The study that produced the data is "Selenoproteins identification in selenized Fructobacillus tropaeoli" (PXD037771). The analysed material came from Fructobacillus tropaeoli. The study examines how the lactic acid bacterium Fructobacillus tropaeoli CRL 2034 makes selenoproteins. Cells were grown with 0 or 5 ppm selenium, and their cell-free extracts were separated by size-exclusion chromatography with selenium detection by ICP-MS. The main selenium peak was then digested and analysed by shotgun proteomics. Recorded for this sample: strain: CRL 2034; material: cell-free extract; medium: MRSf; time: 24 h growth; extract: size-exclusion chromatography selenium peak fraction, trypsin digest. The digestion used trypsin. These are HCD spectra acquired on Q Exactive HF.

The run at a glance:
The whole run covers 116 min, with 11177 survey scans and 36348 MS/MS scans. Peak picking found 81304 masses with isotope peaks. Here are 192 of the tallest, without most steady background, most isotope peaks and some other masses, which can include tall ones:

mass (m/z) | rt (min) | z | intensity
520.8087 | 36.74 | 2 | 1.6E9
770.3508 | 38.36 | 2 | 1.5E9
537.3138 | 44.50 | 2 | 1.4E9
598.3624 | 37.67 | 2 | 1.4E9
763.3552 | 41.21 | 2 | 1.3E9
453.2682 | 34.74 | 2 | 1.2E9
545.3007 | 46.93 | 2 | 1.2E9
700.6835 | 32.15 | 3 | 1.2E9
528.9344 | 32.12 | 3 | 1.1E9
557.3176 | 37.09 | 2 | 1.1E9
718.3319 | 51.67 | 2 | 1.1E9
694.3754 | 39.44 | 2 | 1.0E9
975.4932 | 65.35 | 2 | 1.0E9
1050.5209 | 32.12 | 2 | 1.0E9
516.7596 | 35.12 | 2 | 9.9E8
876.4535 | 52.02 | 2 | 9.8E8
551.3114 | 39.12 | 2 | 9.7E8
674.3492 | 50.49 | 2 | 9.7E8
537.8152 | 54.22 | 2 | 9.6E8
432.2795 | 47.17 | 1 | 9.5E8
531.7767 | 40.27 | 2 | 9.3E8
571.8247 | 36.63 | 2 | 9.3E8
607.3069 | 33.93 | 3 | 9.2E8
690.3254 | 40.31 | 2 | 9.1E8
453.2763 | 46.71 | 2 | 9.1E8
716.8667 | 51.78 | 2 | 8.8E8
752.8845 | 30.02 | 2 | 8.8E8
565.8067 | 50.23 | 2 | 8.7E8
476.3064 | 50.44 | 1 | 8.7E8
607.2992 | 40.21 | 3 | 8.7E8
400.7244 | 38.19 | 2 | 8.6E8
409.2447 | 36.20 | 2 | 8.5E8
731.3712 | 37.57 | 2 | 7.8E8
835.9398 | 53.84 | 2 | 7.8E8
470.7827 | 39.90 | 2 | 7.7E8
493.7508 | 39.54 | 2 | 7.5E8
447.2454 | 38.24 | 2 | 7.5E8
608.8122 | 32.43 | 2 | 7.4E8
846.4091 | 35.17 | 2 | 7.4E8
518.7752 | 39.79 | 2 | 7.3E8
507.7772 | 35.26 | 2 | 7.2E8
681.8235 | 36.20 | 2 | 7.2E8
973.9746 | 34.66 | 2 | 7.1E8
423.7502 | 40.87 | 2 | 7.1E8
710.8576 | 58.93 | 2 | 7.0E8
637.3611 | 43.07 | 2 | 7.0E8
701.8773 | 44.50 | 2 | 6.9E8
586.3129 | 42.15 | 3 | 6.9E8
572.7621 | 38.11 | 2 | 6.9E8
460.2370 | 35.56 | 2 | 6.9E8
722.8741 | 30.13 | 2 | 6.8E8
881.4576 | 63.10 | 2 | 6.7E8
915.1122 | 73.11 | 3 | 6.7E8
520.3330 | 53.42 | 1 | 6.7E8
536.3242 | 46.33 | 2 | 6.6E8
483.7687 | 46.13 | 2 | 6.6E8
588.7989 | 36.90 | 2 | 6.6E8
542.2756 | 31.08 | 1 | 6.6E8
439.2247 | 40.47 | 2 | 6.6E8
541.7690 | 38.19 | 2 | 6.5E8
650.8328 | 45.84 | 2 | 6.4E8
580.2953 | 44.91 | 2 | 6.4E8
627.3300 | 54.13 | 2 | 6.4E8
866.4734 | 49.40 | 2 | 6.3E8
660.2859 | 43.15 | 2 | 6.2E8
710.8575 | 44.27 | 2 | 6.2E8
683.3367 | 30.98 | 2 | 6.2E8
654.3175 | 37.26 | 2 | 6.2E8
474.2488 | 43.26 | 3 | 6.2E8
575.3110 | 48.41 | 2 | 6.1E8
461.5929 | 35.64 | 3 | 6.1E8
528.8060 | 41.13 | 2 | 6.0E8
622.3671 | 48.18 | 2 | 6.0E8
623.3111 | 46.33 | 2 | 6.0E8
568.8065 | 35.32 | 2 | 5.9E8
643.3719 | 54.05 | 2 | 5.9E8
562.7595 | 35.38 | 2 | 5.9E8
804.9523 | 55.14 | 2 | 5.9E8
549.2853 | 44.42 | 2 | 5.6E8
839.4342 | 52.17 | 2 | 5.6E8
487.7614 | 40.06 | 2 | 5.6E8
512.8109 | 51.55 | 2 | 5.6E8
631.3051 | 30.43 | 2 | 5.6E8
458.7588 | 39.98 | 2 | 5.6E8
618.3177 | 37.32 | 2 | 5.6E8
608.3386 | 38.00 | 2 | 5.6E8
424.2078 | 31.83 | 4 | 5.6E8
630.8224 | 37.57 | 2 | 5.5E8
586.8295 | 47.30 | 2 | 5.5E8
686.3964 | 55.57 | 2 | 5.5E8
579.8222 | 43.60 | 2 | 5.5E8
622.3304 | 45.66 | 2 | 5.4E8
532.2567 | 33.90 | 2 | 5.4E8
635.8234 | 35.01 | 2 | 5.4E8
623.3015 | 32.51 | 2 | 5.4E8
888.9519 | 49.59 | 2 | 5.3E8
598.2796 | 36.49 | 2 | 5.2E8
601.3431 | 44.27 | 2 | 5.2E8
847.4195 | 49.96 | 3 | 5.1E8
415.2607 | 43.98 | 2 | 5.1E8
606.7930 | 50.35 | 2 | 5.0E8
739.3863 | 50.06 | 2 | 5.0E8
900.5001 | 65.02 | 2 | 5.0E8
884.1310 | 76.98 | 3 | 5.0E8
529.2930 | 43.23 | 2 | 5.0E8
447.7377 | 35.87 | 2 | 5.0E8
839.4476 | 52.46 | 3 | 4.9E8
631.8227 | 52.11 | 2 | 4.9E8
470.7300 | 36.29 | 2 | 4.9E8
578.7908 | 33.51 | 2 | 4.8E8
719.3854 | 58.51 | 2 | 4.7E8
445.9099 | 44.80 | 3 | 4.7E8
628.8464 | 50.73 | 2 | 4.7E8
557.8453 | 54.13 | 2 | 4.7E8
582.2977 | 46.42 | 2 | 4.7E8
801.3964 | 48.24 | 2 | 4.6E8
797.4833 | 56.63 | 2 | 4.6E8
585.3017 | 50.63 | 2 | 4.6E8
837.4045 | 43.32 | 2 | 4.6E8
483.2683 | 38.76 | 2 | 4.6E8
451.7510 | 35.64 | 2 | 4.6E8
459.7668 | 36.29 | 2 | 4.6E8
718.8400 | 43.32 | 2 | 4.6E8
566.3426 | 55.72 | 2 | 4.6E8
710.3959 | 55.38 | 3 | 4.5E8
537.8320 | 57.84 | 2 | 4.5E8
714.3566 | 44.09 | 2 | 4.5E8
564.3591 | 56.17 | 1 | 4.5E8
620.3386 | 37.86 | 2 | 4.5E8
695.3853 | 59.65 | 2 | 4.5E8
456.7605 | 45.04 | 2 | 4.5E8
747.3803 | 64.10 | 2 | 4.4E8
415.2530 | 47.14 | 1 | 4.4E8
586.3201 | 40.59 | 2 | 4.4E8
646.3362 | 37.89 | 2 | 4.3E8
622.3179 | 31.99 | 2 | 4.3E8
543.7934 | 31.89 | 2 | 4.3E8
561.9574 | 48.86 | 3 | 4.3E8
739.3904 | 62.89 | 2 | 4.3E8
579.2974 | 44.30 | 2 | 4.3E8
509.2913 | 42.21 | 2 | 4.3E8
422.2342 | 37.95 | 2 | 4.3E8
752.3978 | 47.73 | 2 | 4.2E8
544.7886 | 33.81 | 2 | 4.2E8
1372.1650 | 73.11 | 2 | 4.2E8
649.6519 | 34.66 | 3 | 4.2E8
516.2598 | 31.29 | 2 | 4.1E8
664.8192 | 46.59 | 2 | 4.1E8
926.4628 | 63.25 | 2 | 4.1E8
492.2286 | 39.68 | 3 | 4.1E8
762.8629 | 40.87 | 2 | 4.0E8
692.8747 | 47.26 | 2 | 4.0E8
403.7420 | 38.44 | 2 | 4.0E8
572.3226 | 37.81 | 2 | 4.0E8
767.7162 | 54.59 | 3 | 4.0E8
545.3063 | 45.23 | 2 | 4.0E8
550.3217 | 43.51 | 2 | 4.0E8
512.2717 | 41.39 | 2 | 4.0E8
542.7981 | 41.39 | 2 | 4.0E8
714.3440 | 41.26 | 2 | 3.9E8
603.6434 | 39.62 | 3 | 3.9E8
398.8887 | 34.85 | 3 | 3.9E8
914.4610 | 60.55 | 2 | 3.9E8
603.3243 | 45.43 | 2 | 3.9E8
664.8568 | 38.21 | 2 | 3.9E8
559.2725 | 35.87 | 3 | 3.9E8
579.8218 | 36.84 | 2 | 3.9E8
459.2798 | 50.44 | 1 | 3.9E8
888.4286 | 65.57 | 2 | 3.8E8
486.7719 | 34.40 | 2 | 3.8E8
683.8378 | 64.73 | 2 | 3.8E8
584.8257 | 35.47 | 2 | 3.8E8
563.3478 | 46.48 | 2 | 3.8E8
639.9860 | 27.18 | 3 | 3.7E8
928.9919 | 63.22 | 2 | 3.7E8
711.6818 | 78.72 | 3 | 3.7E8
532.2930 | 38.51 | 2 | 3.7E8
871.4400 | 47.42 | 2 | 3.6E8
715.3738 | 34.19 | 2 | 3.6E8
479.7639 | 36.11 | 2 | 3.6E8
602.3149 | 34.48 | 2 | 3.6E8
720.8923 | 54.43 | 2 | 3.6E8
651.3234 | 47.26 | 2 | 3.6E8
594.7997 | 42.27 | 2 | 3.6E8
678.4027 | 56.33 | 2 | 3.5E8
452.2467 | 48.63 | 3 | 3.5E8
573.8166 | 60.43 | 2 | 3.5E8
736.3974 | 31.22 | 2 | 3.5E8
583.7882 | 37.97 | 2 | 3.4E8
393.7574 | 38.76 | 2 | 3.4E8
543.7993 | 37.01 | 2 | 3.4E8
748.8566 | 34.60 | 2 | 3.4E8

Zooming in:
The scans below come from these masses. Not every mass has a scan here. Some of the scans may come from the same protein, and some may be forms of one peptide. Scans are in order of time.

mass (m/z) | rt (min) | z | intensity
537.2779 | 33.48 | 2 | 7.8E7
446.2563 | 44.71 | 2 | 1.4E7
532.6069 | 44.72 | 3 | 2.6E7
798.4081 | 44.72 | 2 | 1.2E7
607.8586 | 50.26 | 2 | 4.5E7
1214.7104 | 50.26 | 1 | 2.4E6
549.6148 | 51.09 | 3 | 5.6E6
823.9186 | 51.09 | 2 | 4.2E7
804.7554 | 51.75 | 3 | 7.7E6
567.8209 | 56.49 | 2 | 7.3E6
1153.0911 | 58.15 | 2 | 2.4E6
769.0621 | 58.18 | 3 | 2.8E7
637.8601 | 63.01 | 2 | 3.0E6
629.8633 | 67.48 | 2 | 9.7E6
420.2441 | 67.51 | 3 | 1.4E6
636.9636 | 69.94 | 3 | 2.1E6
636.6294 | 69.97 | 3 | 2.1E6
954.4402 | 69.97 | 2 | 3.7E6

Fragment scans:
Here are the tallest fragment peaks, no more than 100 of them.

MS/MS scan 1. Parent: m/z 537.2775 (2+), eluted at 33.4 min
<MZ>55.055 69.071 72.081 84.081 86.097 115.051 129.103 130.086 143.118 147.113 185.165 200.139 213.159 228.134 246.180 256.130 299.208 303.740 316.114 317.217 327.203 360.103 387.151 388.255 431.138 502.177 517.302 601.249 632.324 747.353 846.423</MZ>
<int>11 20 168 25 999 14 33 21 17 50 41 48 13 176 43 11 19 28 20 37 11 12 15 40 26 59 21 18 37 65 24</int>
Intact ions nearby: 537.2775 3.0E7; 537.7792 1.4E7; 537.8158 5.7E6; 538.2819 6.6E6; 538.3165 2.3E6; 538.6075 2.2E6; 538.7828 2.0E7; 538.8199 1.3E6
First choice: GGIVDDEAAVK
Probability: 0.99
Labelled peaks: 72.081: imm. V, 84.081: imm. K-NH3, 86.097: imm. L/I, 115.051: b2, 129.103: y1-H2O, 130.086: y1-NH3, 147.113: y1, 185.165: internal IV-CO, 200.139: a3, 213.159: internal IV, 228.134: b3, 246.180: y2, 299.208: y3-H2O, 316.114: internal DEA, 317.217: y3, 327.203: b4, 360.103: internal DDE, 387.151: internal DEAA, 388.255: y4, 431.138: internal DDEA, 517.302: y5, 632.324: y6, 747.353: y7, 846.423: y8

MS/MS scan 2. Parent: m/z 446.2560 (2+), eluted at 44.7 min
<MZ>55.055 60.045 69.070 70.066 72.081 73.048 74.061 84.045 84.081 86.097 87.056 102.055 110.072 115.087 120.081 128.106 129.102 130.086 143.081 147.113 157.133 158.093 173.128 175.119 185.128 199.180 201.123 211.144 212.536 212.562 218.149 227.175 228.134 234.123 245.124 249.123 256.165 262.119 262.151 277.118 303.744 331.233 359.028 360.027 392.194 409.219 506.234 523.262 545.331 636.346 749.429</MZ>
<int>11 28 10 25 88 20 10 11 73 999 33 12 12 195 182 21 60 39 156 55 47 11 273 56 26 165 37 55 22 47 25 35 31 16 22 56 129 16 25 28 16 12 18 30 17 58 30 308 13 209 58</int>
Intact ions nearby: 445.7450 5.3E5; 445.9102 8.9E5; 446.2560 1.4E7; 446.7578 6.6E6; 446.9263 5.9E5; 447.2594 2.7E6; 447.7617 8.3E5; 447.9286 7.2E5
First choice: AALINFSR
Probability: 0.99
Labelled peaks: 60.045: imm. S, 86.097: imm. L/I, 87.056: imm. N, 115.087: a2, 120.081: imm. F, 143.081: b2, 157.133: internal AL-CO, 158.093: y1-NH3, 175.119: y1, 185.128: internal AL, 199.180: internal LI-CO, 227.175: internal LI, 228.134: internal IN, 234.123: internal NF-CO, 245.124: y2-NH3, 256.165: b3, 262.119: internal NF, 262.151: y2, 392.194: y3-NH3, 409.219: y3, 506.234: y4-NH3, 523.262: y4, 636.346: y5, 749.429: y6

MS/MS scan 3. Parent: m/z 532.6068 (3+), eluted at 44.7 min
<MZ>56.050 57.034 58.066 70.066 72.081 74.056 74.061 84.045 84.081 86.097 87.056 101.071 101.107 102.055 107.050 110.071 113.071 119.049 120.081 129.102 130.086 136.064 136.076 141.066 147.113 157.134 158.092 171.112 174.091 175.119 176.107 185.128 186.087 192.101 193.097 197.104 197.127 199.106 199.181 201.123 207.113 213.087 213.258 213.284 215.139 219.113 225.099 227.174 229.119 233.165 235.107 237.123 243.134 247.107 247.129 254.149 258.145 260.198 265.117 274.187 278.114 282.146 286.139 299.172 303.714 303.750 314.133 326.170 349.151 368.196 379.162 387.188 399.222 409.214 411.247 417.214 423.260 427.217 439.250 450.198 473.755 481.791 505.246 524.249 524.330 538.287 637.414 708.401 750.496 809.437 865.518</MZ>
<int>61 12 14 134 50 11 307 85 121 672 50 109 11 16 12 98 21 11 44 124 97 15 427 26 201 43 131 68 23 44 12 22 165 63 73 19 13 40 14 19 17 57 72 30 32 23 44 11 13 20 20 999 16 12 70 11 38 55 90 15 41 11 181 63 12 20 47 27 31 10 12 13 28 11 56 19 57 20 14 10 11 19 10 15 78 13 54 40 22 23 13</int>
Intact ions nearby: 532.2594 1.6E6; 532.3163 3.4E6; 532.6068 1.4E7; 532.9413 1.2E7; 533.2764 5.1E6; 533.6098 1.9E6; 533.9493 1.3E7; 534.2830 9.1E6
First choice: TYNAISHTGLDYLK
Probability: 0.99
Labelled peaks: 74.061: y1^2, 84.081: imm. K-NH3, 86.097: imm. L/I, 87.056: imm. N, 101.107: imm. K, 110.071: imm. H, 129.102: y1-H2O, 130.086: y1-NH3, 136.076: imm. Y, 147.113: y1, 157.134: internal AI-CO, 158.092: internal NA-CO, 171.112: internal GL, 185.128: internal AI, 186.087: internal NA, 197.104: internal SH-CO, 201.123: internal IS, 225.099: internal SH, 229.119: internal LD, 237.123: a2, 247.107: b2-H2O, 260.198: y2, 265.117: b2, 278.114: internal YN, 286.139: internal GLD, 299.172: internal NAI, 349.151: internal YNA, 379.162: b3, 387.188: internal TGLD, 423.260: y3, 450.198: b4, 473.755: y8^2, 538.287: y4, 708.401: y6, 809.437: y7

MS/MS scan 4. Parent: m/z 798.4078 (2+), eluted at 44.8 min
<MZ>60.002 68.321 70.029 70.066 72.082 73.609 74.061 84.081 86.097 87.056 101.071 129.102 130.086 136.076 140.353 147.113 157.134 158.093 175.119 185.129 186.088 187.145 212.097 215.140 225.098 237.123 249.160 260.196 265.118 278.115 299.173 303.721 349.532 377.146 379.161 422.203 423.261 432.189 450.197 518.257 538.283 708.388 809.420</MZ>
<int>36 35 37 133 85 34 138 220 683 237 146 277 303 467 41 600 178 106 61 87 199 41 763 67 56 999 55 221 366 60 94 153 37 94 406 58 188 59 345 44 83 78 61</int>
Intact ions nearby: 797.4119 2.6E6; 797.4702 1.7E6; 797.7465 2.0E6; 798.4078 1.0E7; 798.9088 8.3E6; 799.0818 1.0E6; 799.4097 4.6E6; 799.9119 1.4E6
Same neutral mass as scan 3, in a different charge state and at about the same time. Recurring here: that scan's b2, b3, b4, y1, y2, y3, y4 and y6.
First choice: TYNAISHTGLDYLK
Probability: 0.99
Labelled peaks: 74.061: a1, 84.081: imm. K-NH3, 86.097: imm. L/I, 87.056: imm. N, 129.102: y1-H2O, 130.086: y1-NH3, 136.076: imm. Y, 147.113: y1, 157.134: internal AI-CO, 158.093: internal NA-CO, 185.129: internal AI, 186.088: internal NA, 225.098: internal SH, 237.123: a2, 260.196: y2, 265.118: b2, 278.115: internal YN, 299.173: internal NAI, 379.161: b3, 422.203: a4, 423.261: y3, 432.189: b4-H2O, 450.197: b4, 538.283: y4, 708.388: y6

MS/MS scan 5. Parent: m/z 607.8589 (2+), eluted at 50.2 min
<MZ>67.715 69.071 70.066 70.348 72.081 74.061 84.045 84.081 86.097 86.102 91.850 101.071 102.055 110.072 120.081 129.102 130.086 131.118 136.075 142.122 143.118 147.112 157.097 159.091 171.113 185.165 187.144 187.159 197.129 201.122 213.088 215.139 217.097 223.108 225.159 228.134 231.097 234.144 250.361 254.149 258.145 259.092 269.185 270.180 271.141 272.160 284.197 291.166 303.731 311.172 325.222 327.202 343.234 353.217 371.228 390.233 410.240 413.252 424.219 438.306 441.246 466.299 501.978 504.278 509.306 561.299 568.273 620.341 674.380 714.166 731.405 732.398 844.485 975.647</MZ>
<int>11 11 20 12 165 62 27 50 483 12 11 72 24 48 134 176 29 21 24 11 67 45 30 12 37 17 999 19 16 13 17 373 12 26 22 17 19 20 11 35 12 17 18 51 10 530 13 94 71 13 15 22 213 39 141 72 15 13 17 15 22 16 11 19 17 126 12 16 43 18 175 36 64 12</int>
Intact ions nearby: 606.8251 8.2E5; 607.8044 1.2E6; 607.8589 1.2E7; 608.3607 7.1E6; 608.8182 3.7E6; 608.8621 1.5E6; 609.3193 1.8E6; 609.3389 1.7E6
First choice: TLGVIGLGNVGSK
Probability: 0.99
Labelled peaks: 72.081: imm. V, 74.061: a1, 84.081: imm. K-NH3, 86.097: imm. L/I, 129.102: y1-H2O, 130.086: y1-NH3, 143.118: internal LG-CO, 147.112: y1, 157.097: internal GV, 171.113: internal LG, 187.144: a2, 197.129: b2-H2O, 215.139: b2, 228.134: internal GLG, 234.144: y2, 254.149: b3-H2O, 270.180: internal LGV, 271.141: internal GNV, 272.160: b3, 284.197: internal IGL, 291.166: y3, 327.202: internal GVIG, 343.234: a4, 353.217: b4-H2O, 371.228: b4, 390.233: y4, 466.299: b5-H2O, 504.278: y5, 561.299: y6, 674.380: y7, 731.405: y8, 844.485: y9

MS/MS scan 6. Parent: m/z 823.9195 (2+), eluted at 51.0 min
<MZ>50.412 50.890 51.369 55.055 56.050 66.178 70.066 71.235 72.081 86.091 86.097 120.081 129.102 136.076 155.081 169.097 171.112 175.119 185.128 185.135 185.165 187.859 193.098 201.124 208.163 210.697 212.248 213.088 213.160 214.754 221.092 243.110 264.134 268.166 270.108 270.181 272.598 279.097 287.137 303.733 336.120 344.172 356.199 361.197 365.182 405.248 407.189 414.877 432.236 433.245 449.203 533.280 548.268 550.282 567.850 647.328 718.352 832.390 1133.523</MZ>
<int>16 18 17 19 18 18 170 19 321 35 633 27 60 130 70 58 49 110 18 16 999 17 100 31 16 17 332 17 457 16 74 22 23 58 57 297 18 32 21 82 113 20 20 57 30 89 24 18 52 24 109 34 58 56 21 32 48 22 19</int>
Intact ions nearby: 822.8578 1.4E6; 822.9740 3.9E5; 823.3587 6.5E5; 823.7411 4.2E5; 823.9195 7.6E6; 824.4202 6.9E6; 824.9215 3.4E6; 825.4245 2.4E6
First choice: VIGYDPGLNANTAWR
Probability: 0.99
Labelled peaks: 70.066: imm. P, 72.081: imm. V, 86.097: imm. L/I, 136.076: imm. Y, 155.081: internal PG, 171.112: internal IG, 175.119: y1, 185.165: a2, 193.098: internal GY-CO, 213.088: internal DP, 213.160: b2, 221.092: internal GY, 268.166: internal PGL, 270.108: internal DPG, 270.181: b3, 279.097: internal YD, 287.137: internal ANT, 336.120: internal GYD, 344.172: y2-NH3, 361.197: y2, 405.248: a4, 432.236: y3, 433.245: b4, 449.203: internal IGYD, 533.280: y4, 548.268: b5, 550.282: y10^2, 647.328: y5, 718.352: y6, 832.390: y7

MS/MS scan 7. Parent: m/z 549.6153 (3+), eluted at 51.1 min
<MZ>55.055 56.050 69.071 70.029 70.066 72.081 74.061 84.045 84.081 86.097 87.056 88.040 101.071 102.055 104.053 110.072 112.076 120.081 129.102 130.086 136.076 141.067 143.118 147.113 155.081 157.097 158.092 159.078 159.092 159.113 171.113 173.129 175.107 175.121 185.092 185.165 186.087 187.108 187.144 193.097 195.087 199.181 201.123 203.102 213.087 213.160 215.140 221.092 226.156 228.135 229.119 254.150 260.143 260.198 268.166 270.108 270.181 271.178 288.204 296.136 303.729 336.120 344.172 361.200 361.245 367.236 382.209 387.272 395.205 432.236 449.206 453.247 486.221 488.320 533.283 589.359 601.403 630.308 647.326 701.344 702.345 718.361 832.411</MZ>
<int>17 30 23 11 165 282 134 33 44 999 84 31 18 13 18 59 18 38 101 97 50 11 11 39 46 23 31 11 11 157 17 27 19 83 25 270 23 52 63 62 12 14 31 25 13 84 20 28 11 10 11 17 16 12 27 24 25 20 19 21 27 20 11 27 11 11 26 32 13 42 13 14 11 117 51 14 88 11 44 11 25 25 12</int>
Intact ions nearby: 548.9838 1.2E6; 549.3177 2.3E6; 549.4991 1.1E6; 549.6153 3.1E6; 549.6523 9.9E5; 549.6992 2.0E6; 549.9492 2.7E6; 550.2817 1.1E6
The same neutral mass as scan 6, at another charge and at about the same time. The peaks in common include scan 6's b2, b3, y1, y2, y3, y4, y5 and y6.
First choice: VIGYDPGLNANTAWR
Probability: 0.99
Labelled peaks: 70.066: imm. P, 72.081: imm. V, 74.061: imm. T, 86.097: imm. L/I, 87.056: imm. N, 88.040: imm. D, 136.076: imm. Y, 143.118: internal IG-CO, 155.081: internal PG, 158.092: y1-NH3, 159.092: imm. W, 171.113: internal IG, 175.121: y1, 185.092: internal DP-CO, 185.165: a2, 186.087: internal NA, 193.097: internal GY-CO, 213.087: internal DP, 213.160: b2, 221.092: internal GY, 228.135: internal LN, 268.166: internal PGL, 270.108: internal DPG, 270.181: b3, 336.120: internal GYD, 344.172: y2-NH3, 361.200: y2, 382.209: internal PGLN, 432.236: y3, 449.206: internal IGYD, 453.247: internal PGLNA, 533.283: y4, 647.326: y5, 701.344: y6-NH3, 702.345: b7, 718.361: y6, 832.411: y7

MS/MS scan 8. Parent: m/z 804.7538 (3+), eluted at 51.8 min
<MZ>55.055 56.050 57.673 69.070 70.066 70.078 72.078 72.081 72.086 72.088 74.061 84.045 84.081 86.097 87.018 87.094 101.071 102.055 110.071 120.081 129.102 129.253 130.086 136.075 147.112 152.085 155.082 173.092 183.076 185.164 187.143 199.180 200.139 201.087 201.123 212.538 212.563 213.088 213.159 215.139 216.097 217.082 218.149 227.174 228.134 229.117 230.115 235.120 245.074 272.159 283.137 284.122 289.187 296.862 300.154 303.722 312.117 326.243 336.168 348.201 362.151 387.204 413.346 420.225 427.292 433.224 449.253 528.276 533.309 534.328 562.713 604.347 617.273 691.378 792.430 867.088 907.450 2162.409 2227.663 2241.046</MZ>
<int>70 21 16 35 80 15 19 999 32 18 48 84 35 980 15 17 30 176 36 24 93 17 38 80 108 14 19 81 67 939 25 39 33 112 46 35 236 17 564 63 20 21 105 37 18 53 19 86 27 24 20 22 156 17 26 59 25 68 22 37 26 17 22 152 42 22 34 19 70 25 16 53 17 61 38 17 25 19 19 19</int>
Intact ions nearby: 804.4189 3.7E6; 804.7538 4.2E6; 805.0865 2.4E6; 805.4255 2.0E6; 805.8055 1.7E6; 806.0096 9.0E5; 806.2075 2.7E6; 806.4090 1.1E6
First choice: VIITPHIGGSTVEAEDTSALMAAK picked at isotope +1
Probability: 0.99
Labelled peaks: 70.066: imm. P, 72.081: imm. V, 74.061: y1^2, 84.045: imm. E-H2O, 84.081: imm. K-NH3, 86.097: imm. L/I, 102.055: imm. E, 110.071: imm. H, 129.102: y1-H2O, 130.086: y1-NH3, 147.112: y1, 173.092: internal EA-CO, 183.076: internal EA-H2O, 185.164: a2, 187.143: internal IT-CO, 199.180: internal II-CO, 200.139: y2-H2O, 201.087: internal EA, 201.123: y2-NH3, 213.159: b2, 215.139: internal IT, 217.082: internal DT, 218.149: y2, 227.174: internal II, 228.134: internal IGG, 229.117: internal VE, 235.120: internal PH, 245.074: internal ED, 272.159: y3-NH3, 289.187: y3, 300.154: internal VEA, 326.243: b3, 336.168: internal TPH, 348.201: internal PHI, 387.204: internal ALMA, 420.225: y4, 427.292: b4, 533.309: y5, 604.347: y6, 691.378: y7, 792.430: y8, 907.450: y9

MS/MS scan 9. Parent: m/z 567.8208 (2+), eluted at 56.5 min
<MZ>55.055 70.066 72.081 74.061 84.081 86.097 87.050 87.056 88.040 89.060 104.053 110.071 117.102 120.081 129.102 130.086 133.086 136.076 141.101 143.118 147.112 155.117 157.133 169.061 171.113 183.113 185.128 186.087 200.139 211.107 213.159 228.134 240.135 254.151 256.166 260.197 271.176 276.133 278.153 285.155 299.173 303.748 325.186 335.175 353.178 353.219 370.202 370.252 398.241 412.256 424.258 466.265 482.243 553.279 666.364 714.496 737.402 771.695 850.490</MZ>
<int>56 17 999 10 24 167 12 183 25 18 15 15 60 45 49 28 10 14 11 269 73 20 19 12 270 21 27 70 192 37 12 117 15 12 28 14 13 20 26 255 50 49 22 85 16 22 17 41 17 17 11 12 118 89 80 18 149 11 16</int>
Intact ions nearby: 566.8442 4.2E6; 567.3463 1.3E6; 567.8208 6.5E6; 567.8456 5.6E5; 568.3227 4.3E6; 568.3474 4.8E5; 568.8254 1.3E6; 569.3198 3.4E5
First choice: VANIALAFGMK
Probability: 0.99
Labelled peaks: 72.081: imm. V, 84.081: imm. K-NH3, 86.097: imm. L/I, 87.056: imm. N, 104.053: imm. M, 120.081: imm. F, 129.102: y1-H2O, 130.086: y1-NH3, 143.118: a2, 147.112: y1, 157.133: internal IA-CO, 171.113: b2, 185.128: internal IA, 186.087: internal AN, 200.139: internal NI-CO, 228.134: internal NI, 256.166: internal ALA, 276.133: internal AFG, 278.153: y2, 285.155: b3, 299.173: internal ANI, 335.175: y3, 398.241: b4, 412.256: internal NIAL, 482.243: y4, 553.279: y5, 666.364: y6, 737.402: y7, 850.490: y8

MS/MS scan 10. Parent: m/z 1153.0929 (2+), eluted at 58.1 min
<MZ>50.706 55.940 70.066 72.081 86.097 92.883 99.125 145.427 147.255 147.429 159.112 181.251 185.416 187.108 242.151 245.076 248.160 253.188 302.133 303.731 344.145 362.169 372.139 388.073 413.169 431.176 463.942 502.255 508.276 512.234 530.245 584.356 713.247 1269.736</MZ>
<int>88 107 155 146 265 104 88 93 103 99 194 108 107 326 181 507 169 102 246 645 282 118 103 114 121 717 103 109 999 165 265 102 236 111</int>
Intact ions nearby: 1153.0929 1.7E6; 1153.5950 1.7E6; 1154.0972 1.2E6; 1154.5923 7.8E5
First choice: SVDEVLQQSDFVTVHIPYTK
Probability: 0.90
Labelled peaks: 70.066: imm. P, 72.081: imm. V, 86.097: imm. L/I, 159.112: a2, 187.108: b2, 242.151: internal LQ, 245.076: internal DE, 248.160: y2, 302.133: b3, 344.145: internal VDE, 362.169: internal DFV, 413.169: b4-H2O, 431.176: b4, 508.276: y4, 512.234: b5-H2O, 530.245: b5

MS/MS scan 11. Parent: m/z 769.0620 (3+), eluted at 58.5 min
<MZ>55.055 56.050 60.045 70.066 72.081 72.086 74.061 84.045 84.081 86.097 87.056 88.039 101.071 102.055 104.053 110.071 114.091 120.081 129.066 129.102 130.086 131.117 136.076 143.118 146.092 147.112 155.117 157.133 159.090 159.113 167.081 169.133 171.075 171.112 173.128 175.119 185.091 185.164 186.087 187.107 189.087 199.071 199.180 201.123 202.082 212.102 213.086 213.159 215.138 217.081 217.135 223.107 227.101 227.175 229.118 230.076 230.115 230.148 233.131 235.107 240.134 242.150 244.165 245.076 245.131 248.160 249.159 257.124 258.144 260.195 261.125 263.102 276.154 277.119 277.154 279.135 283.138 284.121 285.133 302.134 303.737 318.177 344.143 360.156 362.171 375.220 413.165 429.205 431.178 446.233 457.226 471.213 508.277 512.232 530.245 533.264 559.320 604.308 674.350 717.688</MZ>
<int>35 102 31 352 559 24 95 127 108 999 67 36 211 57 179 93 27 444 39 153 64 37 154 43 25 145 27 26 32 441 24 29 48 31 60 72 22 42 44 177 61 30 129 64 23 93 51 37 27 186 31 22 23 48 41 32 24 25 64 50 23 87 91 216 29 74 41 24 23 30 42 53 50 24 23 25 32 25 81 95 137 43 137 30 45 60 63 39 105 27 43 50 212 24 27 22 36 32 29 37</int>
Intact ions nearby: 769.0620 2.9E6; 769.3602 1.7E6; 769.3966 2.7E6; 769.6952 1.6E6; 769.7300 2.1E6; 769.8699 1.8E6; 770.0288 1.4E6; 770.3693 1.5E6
Same neutral mass as scan 10, at another charge and at about the same time. Shared peaks include scan 10's b2, b3, b4, b5, y2 and y4.
First choice: SVDEVLQQSDFVTVHIPYTK
Probability: 0.90
Labelled peaks: 60.045: a1, 70.066: imm. P, 72.081: imm. V, 74.061: y1^2, 84.045: imm. E-H2O, 84.081: imm. K-NH3, 86.097: imm. L/I, 88.039: imm. D, 101.071: imm. Q, 102.055: imm. E, 110.071: imm. H, 120.081: imm. F, 129.102: y1-H2O, 130.086: y1-NH3, 136.076: imm. Y, 147.112: y1, 159.113: a2, 173.128: internal VT-CO, 185.164: internal VL-CO, 187.107: b2, 201.123: internal VT, 213.159: internal VL, 217.081: internal DE-CO, 229.118: internal EV, 230.148: y2-H2O, 235.107: internal DF-CO, 242.150: internal LQ, 245.076: internal DE, 248.160: y2, 257.124: internal QQ, 261.125: internal PY, 263.102: internal DF, 284.121: b3-H2O, 302.134: b3, 344.143: internal VDE, 362.171: internal DFV, 413.165: b4-H2O, 431.178: b4, 457.226: internal DEVL, 508.277: y4, 512.232: b5-H2O, 530.245: b5

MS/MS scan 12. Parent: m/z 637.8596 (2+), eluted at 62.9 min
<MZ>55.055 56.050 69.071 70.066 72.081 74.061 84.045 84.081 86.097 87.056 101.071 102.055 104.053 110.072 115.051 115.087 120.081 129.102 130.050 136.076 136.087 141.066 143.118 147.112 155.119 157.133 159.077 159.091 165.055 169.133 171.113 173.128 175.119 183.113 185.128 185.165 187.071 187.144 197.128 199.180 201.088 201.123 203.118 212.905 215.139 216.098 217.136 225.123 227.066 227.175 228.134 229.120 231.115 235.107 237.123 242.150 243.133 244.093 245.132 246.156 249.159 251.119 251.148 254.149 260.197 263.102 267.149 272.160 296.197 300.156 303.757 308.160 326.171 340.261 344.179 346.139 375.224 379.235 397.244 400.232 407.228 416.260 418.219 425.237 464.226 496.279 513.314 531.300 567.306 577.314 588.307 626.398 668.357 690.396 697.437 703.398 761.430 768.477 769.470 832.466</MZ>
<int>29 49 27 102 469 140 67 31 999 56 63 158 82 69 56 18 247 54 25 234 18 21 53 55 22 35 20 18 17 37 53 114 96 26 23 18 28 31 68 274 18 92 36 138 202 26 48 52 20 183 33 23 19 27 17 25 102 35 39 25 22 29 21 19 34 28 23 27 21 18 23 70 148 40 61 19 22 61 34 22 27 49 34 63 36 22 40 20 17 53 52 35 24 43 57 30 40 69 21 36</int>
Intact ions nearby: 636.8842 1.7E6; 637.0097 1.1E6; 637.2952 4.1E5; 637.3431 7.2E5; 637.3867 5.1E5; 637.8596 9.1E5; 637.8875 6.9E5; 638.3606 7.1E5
First choice: ELTVAALIM(ox)AAR
Probability: 0.95
Labelled peaks: 72.081: imm. V, 74.061: imm. T, 84.045: imm. E-H2O, 86.097: imm. L/I, 102.055: a1, 104.053: imm. M, 143.118: internal VA-CO, 157.133: internal AL-CO, 171.113: internal VA, 173.128: internal TV-CO, 175.119: y1, 183.113: internal TV-H2O, 185.128: internal AL, 199.180: internal LI-CO, 201.123: internal TV, 215.139: a2, 225.123: b2-H2O, 227.175: internal LI, 242.150: internal VAA, 243.133: b2, 246.156: y2, 254.149: internal TVA-H2O, 272.160: internal TVA, 326.171: b3-H2O, 344.179: b3, 400.232: y4-CH4SO, 425.237: b4-H2O, 464.226: y4, 496.279: b5-H2O, 513.314: y5-CH4SO, 567.306: b6-H2O, 577.314: y5, 626.398: y6-CH4SO, 690.396: y6, 697.437: y7-CH4SO, 761.430: y7, 832.466: y8

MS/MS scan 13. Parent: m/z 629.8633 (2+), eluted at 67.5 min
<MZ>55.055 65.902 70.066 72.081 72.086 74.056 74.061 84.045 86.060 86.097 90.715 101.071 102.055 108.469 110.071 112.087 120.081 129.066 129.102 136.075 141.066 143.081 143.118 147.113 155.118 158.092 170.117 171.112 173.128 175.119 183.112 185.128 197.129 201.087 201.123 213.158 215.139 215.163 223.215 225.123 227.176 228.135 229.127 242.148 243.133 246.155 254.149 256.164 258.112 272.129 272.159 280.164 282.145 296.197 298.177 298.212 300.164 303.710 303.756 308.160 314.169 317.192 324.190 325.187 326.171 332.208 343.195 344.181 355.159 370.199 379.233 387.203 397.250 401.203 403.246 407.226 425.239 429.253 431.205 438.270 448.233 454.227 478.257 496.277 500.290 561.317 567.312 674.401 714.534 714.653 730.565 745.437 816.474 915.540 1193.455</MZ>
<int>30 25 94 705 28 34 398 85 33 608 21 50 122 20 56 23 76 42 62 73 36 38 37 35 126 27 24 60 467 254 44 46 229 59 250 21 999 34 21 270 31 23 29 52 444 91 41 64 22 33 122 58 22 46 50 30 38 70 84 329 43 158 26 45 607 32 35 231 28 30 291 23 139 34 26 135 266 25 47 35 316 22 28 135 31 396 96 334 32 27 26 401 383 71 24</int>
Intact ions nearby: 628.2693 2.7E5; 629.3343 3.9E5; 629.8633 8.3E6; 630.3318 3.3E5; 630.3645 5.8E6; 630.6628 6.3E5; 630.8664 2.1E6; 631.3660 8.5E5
Compared with scan 12, the neutral mass is about 15.99 Da lighter. The peaks in common include scan 12's b2, b3, y1 and y2. Shifted by that mass: that scan's y4 to 448.233, y5 to 561.317, y6 to 674.401, y7 to 745.437, y8 to 816.474.
First choice: ELTVAALIMAAR
Probability: 0.99
Labelled peaks: 72.081: imm. V, 74.061: imm. T, 84.045: imm. E-H2O, 86.097: imm. L/I, 102.055: a1, 112.087: imm. R-NH3, 143.081: internal AA, 143.118: internal VA-CO, 158.092: y1-NH3, 171.112: internal VA, 173.128: internal TV-CO, 175.119: y1, 183.112: internal TV-H2O, 185.128: internal AL, 201.123: internal TV, 215.139: a2, 225.123: b2-H2O, 227.176: internal LI, 229.127: y2-NH3, 242.148: internal VAA, 243.133: b2, 246.155: y2, 254.149: internal TVA-H2O, 256.164: internal AAL, 272.159: internal TVA, 298.212: internal ALI, 300.164: y3-NH3, 317.192: y3, 326.171: b3-H2O, 343.195: internal TVAA, 344.181: b3, 387.203: internal IMAA, 425.239: b4-H2O, 429.253: internal ALIM, 431.205: y4-NH3, 448.233: y4, 496.277: b5-H2O, 500.290: y10-NH3^2, 561.317: y5, 567.312: b6-H2O, 674.401: y6, 745.437: y7, 816.474: y8, 915.540: y9

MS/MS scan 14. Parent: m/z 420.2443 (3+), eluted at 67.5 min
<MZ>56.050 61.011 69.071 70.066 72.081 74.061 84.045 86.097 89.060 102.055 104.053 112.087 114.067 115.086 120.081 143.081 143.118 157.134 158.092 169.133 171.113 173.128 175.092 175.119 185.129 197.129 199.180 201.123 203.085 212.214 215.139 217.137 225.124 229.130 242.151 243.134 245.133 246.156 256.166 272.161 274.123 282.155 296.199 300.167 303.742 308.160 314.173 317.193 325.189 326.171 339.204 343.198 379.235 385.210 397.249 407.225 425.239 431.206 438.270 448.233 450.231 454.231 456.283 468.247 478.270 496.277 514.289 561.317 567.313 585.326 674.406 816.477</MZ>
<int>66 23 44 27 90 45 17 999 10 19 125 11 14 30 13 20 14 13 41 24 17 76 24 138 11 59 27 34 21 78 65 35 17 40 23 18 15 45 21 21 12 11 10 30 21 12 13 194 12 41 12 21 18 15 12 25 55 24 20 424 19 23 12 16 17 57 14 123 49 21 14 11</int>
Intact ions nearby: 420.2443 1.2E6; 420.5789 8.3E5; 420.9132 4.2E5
The same neutral mass as scan 13, at another charge and at about the same time. The peaks in common include scan 13's b2, y1, y2, y3, y4, y5, y6 and y8.
First choice: ELTVAALIMAAR
Probability: 0.99
Labelled peaks: 72.081: imm. V, 74.061: imm. T, 84.045: imm. E-H2O, 86.097: imm. L/I, 102.055: a1, 104.053: imm. M, 112.087: imm. R-NH3, 115.086: internal AA-CO, 143.081: internal AA, 143.118: internal VA-CO, 157.134: internal AL-CO, 158.092: y1-NH3, 171.113: internal VA, 173.128: internal TV-CO, 175.092: internal MA-CO, 175.119: y1, 185.129: internal AL, 201.123: internal TV, 203.085: internal MA, 215.139: a2, 217.137: internal IM-CO, 225.124: b2-H2O, 229.130: y2-NH3, 242.151: internal VAA, 243.134: b2, 245.133: internal IM, 246.156: y2, 256.166: internal AAL, 272.161: internal TVA, 274.123: internal MAA, 300.167: y3-NH3, 317.193: y3, 326.171: b3-H2O, 343.198: internal TVAA, 425.239: b4-H2O, 431.206: y4-NH3, 448.233: y4, 496.277: b5-H2O, 514.289: b5, 561.317: y5, 567.313: b6-H2O, 585.326: b6, 674.406: y6, 816.477: y8

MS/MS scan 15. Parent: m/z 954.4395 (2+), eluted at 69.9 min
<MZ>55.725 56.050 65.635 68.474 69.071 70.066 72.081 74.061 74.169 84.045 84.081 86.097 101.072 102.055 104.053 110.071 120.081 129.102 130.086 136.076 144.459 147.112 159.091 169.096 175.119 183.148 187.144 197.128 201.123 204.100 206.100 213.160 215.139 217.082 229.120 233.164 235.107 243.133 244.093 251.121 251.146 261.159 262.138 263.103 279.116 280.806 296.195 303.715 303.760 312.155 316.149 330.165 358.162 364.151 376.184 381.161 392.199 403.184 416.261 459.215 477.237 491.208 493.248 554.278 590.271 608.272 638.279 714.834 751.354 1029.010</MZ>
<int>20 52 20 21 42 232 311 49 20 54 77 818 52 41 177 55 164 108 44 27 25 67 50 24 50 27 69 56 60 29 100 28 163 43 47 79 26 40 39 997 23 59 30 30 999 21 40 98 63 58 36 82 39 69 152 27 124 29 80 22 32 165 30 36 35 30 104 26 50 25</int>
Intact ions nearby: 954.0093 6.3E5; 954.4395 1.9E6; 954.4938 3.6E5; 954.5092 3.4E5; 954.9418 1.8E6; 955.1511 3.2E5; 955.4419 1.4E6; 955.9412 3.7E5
First choice: MFITDFSSEVLFDNDK
Probability: 0.99
Labelled peaks: 72.081: imm. V, 74.061: imm. T, 84.045: imm. E-H2O, 84.081: imm. K-NH3, 86.097: imm. L/I, 102.055: imm. E, 104.053: imm. M, 120.081: imm. F, 129.102: y1-H2O, 130.086: y1-NH3, 147.112: y1, 187.144: internal IT-CO, 197.128: internal IT-H2O, 201.123: internal EV-CO, 213.160: internal VL, 215.139: internal IT, 217.082: internal TD, 229.120: internal EV, 233.164: internal FI-CO, 235.107: internal FS, 251.121: a2, 261.159: internal FI, 262.138: y2, 263.103: internal DF, 279.116: b2, 312.155: internal ITD-H2O, 316.149: internal SEV, 330.165: internal ITD, 364.151: internal TDF, 376.184: y3, 392.199: b3, 403.184: internal SSEV, 477.237: internal FITD, 491.208: y4, 493.248: b4, 590.271: b5-H2O, 608.272: b5, 638.279: y5, 751.354: y6

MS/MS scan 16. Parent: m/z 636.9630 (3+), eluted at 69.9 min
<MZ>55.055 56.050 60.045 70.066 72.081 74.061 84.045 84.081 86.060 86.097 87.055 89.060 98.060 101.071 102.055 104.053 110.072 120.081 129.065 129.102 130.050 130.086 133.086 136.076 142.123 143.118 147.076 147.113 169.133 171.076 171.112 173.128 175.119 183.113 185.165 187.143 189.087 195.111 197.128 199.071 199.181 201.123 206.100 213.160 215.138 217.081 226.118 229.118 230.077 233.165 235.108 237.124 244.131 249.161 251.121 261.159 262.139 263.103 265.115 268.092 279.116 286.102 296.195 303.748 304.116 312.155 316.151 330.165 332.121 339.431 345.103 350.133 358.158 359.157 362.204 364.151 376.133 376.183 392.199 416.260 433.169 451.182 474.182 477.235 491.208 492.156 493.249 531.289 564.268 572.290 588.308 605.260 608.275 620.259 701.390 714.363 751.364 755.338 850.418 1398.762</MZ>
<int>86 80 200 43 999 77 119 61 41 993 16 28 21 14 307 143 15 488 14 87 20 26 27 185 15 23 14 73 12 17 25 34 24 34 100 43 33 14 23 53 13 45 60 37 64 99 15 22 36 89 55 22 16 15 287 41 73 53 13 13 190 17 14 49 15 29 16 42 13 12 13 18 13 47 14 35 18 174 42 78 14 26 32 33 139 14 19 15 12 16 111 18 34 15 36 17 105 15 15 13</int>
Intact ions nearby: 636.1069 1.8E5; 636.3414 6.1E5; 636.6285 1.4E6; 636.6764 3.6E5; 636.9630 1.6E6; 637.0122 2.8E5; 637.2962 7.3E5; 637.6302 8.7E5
First choice: MFITDFSSEVLFDNDK picked at isotope +1
Probability: 0.99
Labelled peaks: 60.045: imm. S, 72.081: imm. V, 74.061: y1^2, 84.045: imm. E-H2O, 84.081: imm. K-NH3, 86.097: imm. L/I, 87.055: imm. N, 102.055: imm. E, 104.053: imm. M, 120.081: imm. F, 129.102: y1-H2O, 130.086: y1-NH3, 147.113: y1, 185.165: internal VL-CO, 187.143: internal IT-CO, 189.087: internal TD-CO, 197.128: internal IT-H2O, 199.071: internal TD-H2O, 201.123: internal EV-CO, 213.160: internal VL, 215.138: internal IT, 217.081: internal TD, 229.118: internal EV, 230.077: internal DN, 233.165: internal FI-CO, 235.108: internal FS, 244.131: y2-H2O, 251.121: a2, 261.159: internal FI, 262.139: y2, 263.103: internal DF, 279.116: b2, 286.102: internal SSE-H2O, 304.116: internal SSE, 312.155: internal ITD-H2O, 316.151: internal SEV, 330.165: internal ITD, 332.121: internal DFS-H2O, 345.103: internal DND, 350.133: internal DFS, 359.157: y3-NH3, 362.204: internal FIT, 364.151: internal TDF, 376.183: y3, 392.199: b3, 451.182: internal TDFS, 474.182: y4-NH3, 477.235: internal FITD, 491.208: y4, 493.249: b4, 608.275: b5, 620.259: y5-H2O, 751.364: y6, 755.338: b6

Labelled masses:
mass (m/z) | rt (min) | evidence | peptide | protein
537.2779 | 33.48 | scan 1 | GGIVDDEAAVK | Phosphoglycerate dehydrogenase or related dehydrogenase (SerA) (A0ABN9YP68)
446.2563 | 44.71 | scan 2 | AALINFSR | Phosphoglycerate dehydrogenase or related dehydrogenase (SerA) (A0ABN9YP68)
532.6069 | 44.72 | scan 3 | TYNAISHTGLDYLK | Phosphoglycerate dehydrogenase or related dehydrogenase (SerA) (A0ABN9YP68)
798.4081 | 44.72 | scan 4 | TYNAISHTGLDYLK | Phosphoglycerate dehydrogenase or related dehydrogenase (SerA) (A0ABN9YP68)
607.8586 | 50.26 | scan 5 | TLGVIGLGNVGSK | Phosphoglycerate dehydrogenase or related dehydrogenase (SerA) (A0ABN9YP68)
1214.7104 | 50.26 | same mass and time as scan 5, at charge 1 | TLGVIGLGNVGSK | Phosphoglycerate dehydrogenase or related dehydrogenase (SerA) (A0ABN9YP68)
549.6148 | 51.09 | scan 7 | VIGYDPGLNANTAWR | Phosphoglycerate dehydrogenase or related dehydrogenase (SerA) (A0ABN9YP68)
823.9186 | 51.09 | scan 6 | VIGYDPGLNANTAWR | Phosphoglycerate dehydrogenase or related dehydrogenase (SerA) (A0ABN9YP68)
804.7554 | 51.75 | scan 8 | VIITPHIGGSTVEAEDTSALMAAK picked at isotope +1 | Phosphoglycerate dehydrogenase or related dehydrogenase (SerA) (A0ABN9YP68)
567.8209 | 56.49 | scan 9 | VANIALAFGMK | Phosphoglycerate dehydrogenase or related dehydrogenase (SerA) (A0ABN9YP68)
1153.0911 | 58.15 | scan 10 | SVDEVLQQSDFVTVHIPYTK | Phosphoglycerate dehydrogenase or related dehydrogenase (SerA) (A0ABN9YP68)
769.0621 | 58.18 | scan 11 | SVDEVLQQSDFVTVHIPYTK | Phosphoglycerate dehydrogenase or related dehydrogenase (SerA) (A0ABN9YP68)
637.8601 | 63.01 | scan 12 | ELTVAALIM(ox)AAR | Phosphoglycerate dehydrogenase or related dehydrogenase (SerA) (A0ABN9YP68)
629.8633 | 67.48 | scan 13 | ELTVAALIMAAR | Phosphoglycerate dehydrogenase or related dehydrogenase (SerA) (A0ABN9YP68)
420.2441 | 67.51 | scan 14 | ELTVAALIMAAR | Phosphoglycerate dehydrogenase or related dehydrogenase (SerA) (A0ABN9YP68)
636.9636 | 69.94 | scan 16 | MFITDFSSEVLFDNDK picked at isotope +1 | Phosphoglycerate dehydrogenase or related dehydrogenase (SerA) (A0ABN9YP68)
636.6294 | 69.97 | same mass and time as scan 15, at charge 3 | MFITDFSSEVLFDNDK | Phosphoglycerate dehydrogenase or related dehydrogenase (SerA) (A0ABN9YP68)
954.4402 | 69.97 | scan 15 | MFITDFSSEVLFDNDK | Phosphoglycerate dehydrogenase or related dehydrogenase (SerA) (A0ABN9YP68)

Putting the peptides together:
- Scans 1, 2, 3, 4, 5, 6, 7, 8, 9, 10, 11, 12, 13, 14, 15 and 16: 10 peptides of Phosphoglycerate dehydrogenase or related dehydrogenase (SerA) (R53137_KAKDMLNK_00279, A0ABN9YP68). These scans cover residues 5-18, 87-98, 135-173, 183-202, 220-238 and 247-286 of its 390 residues.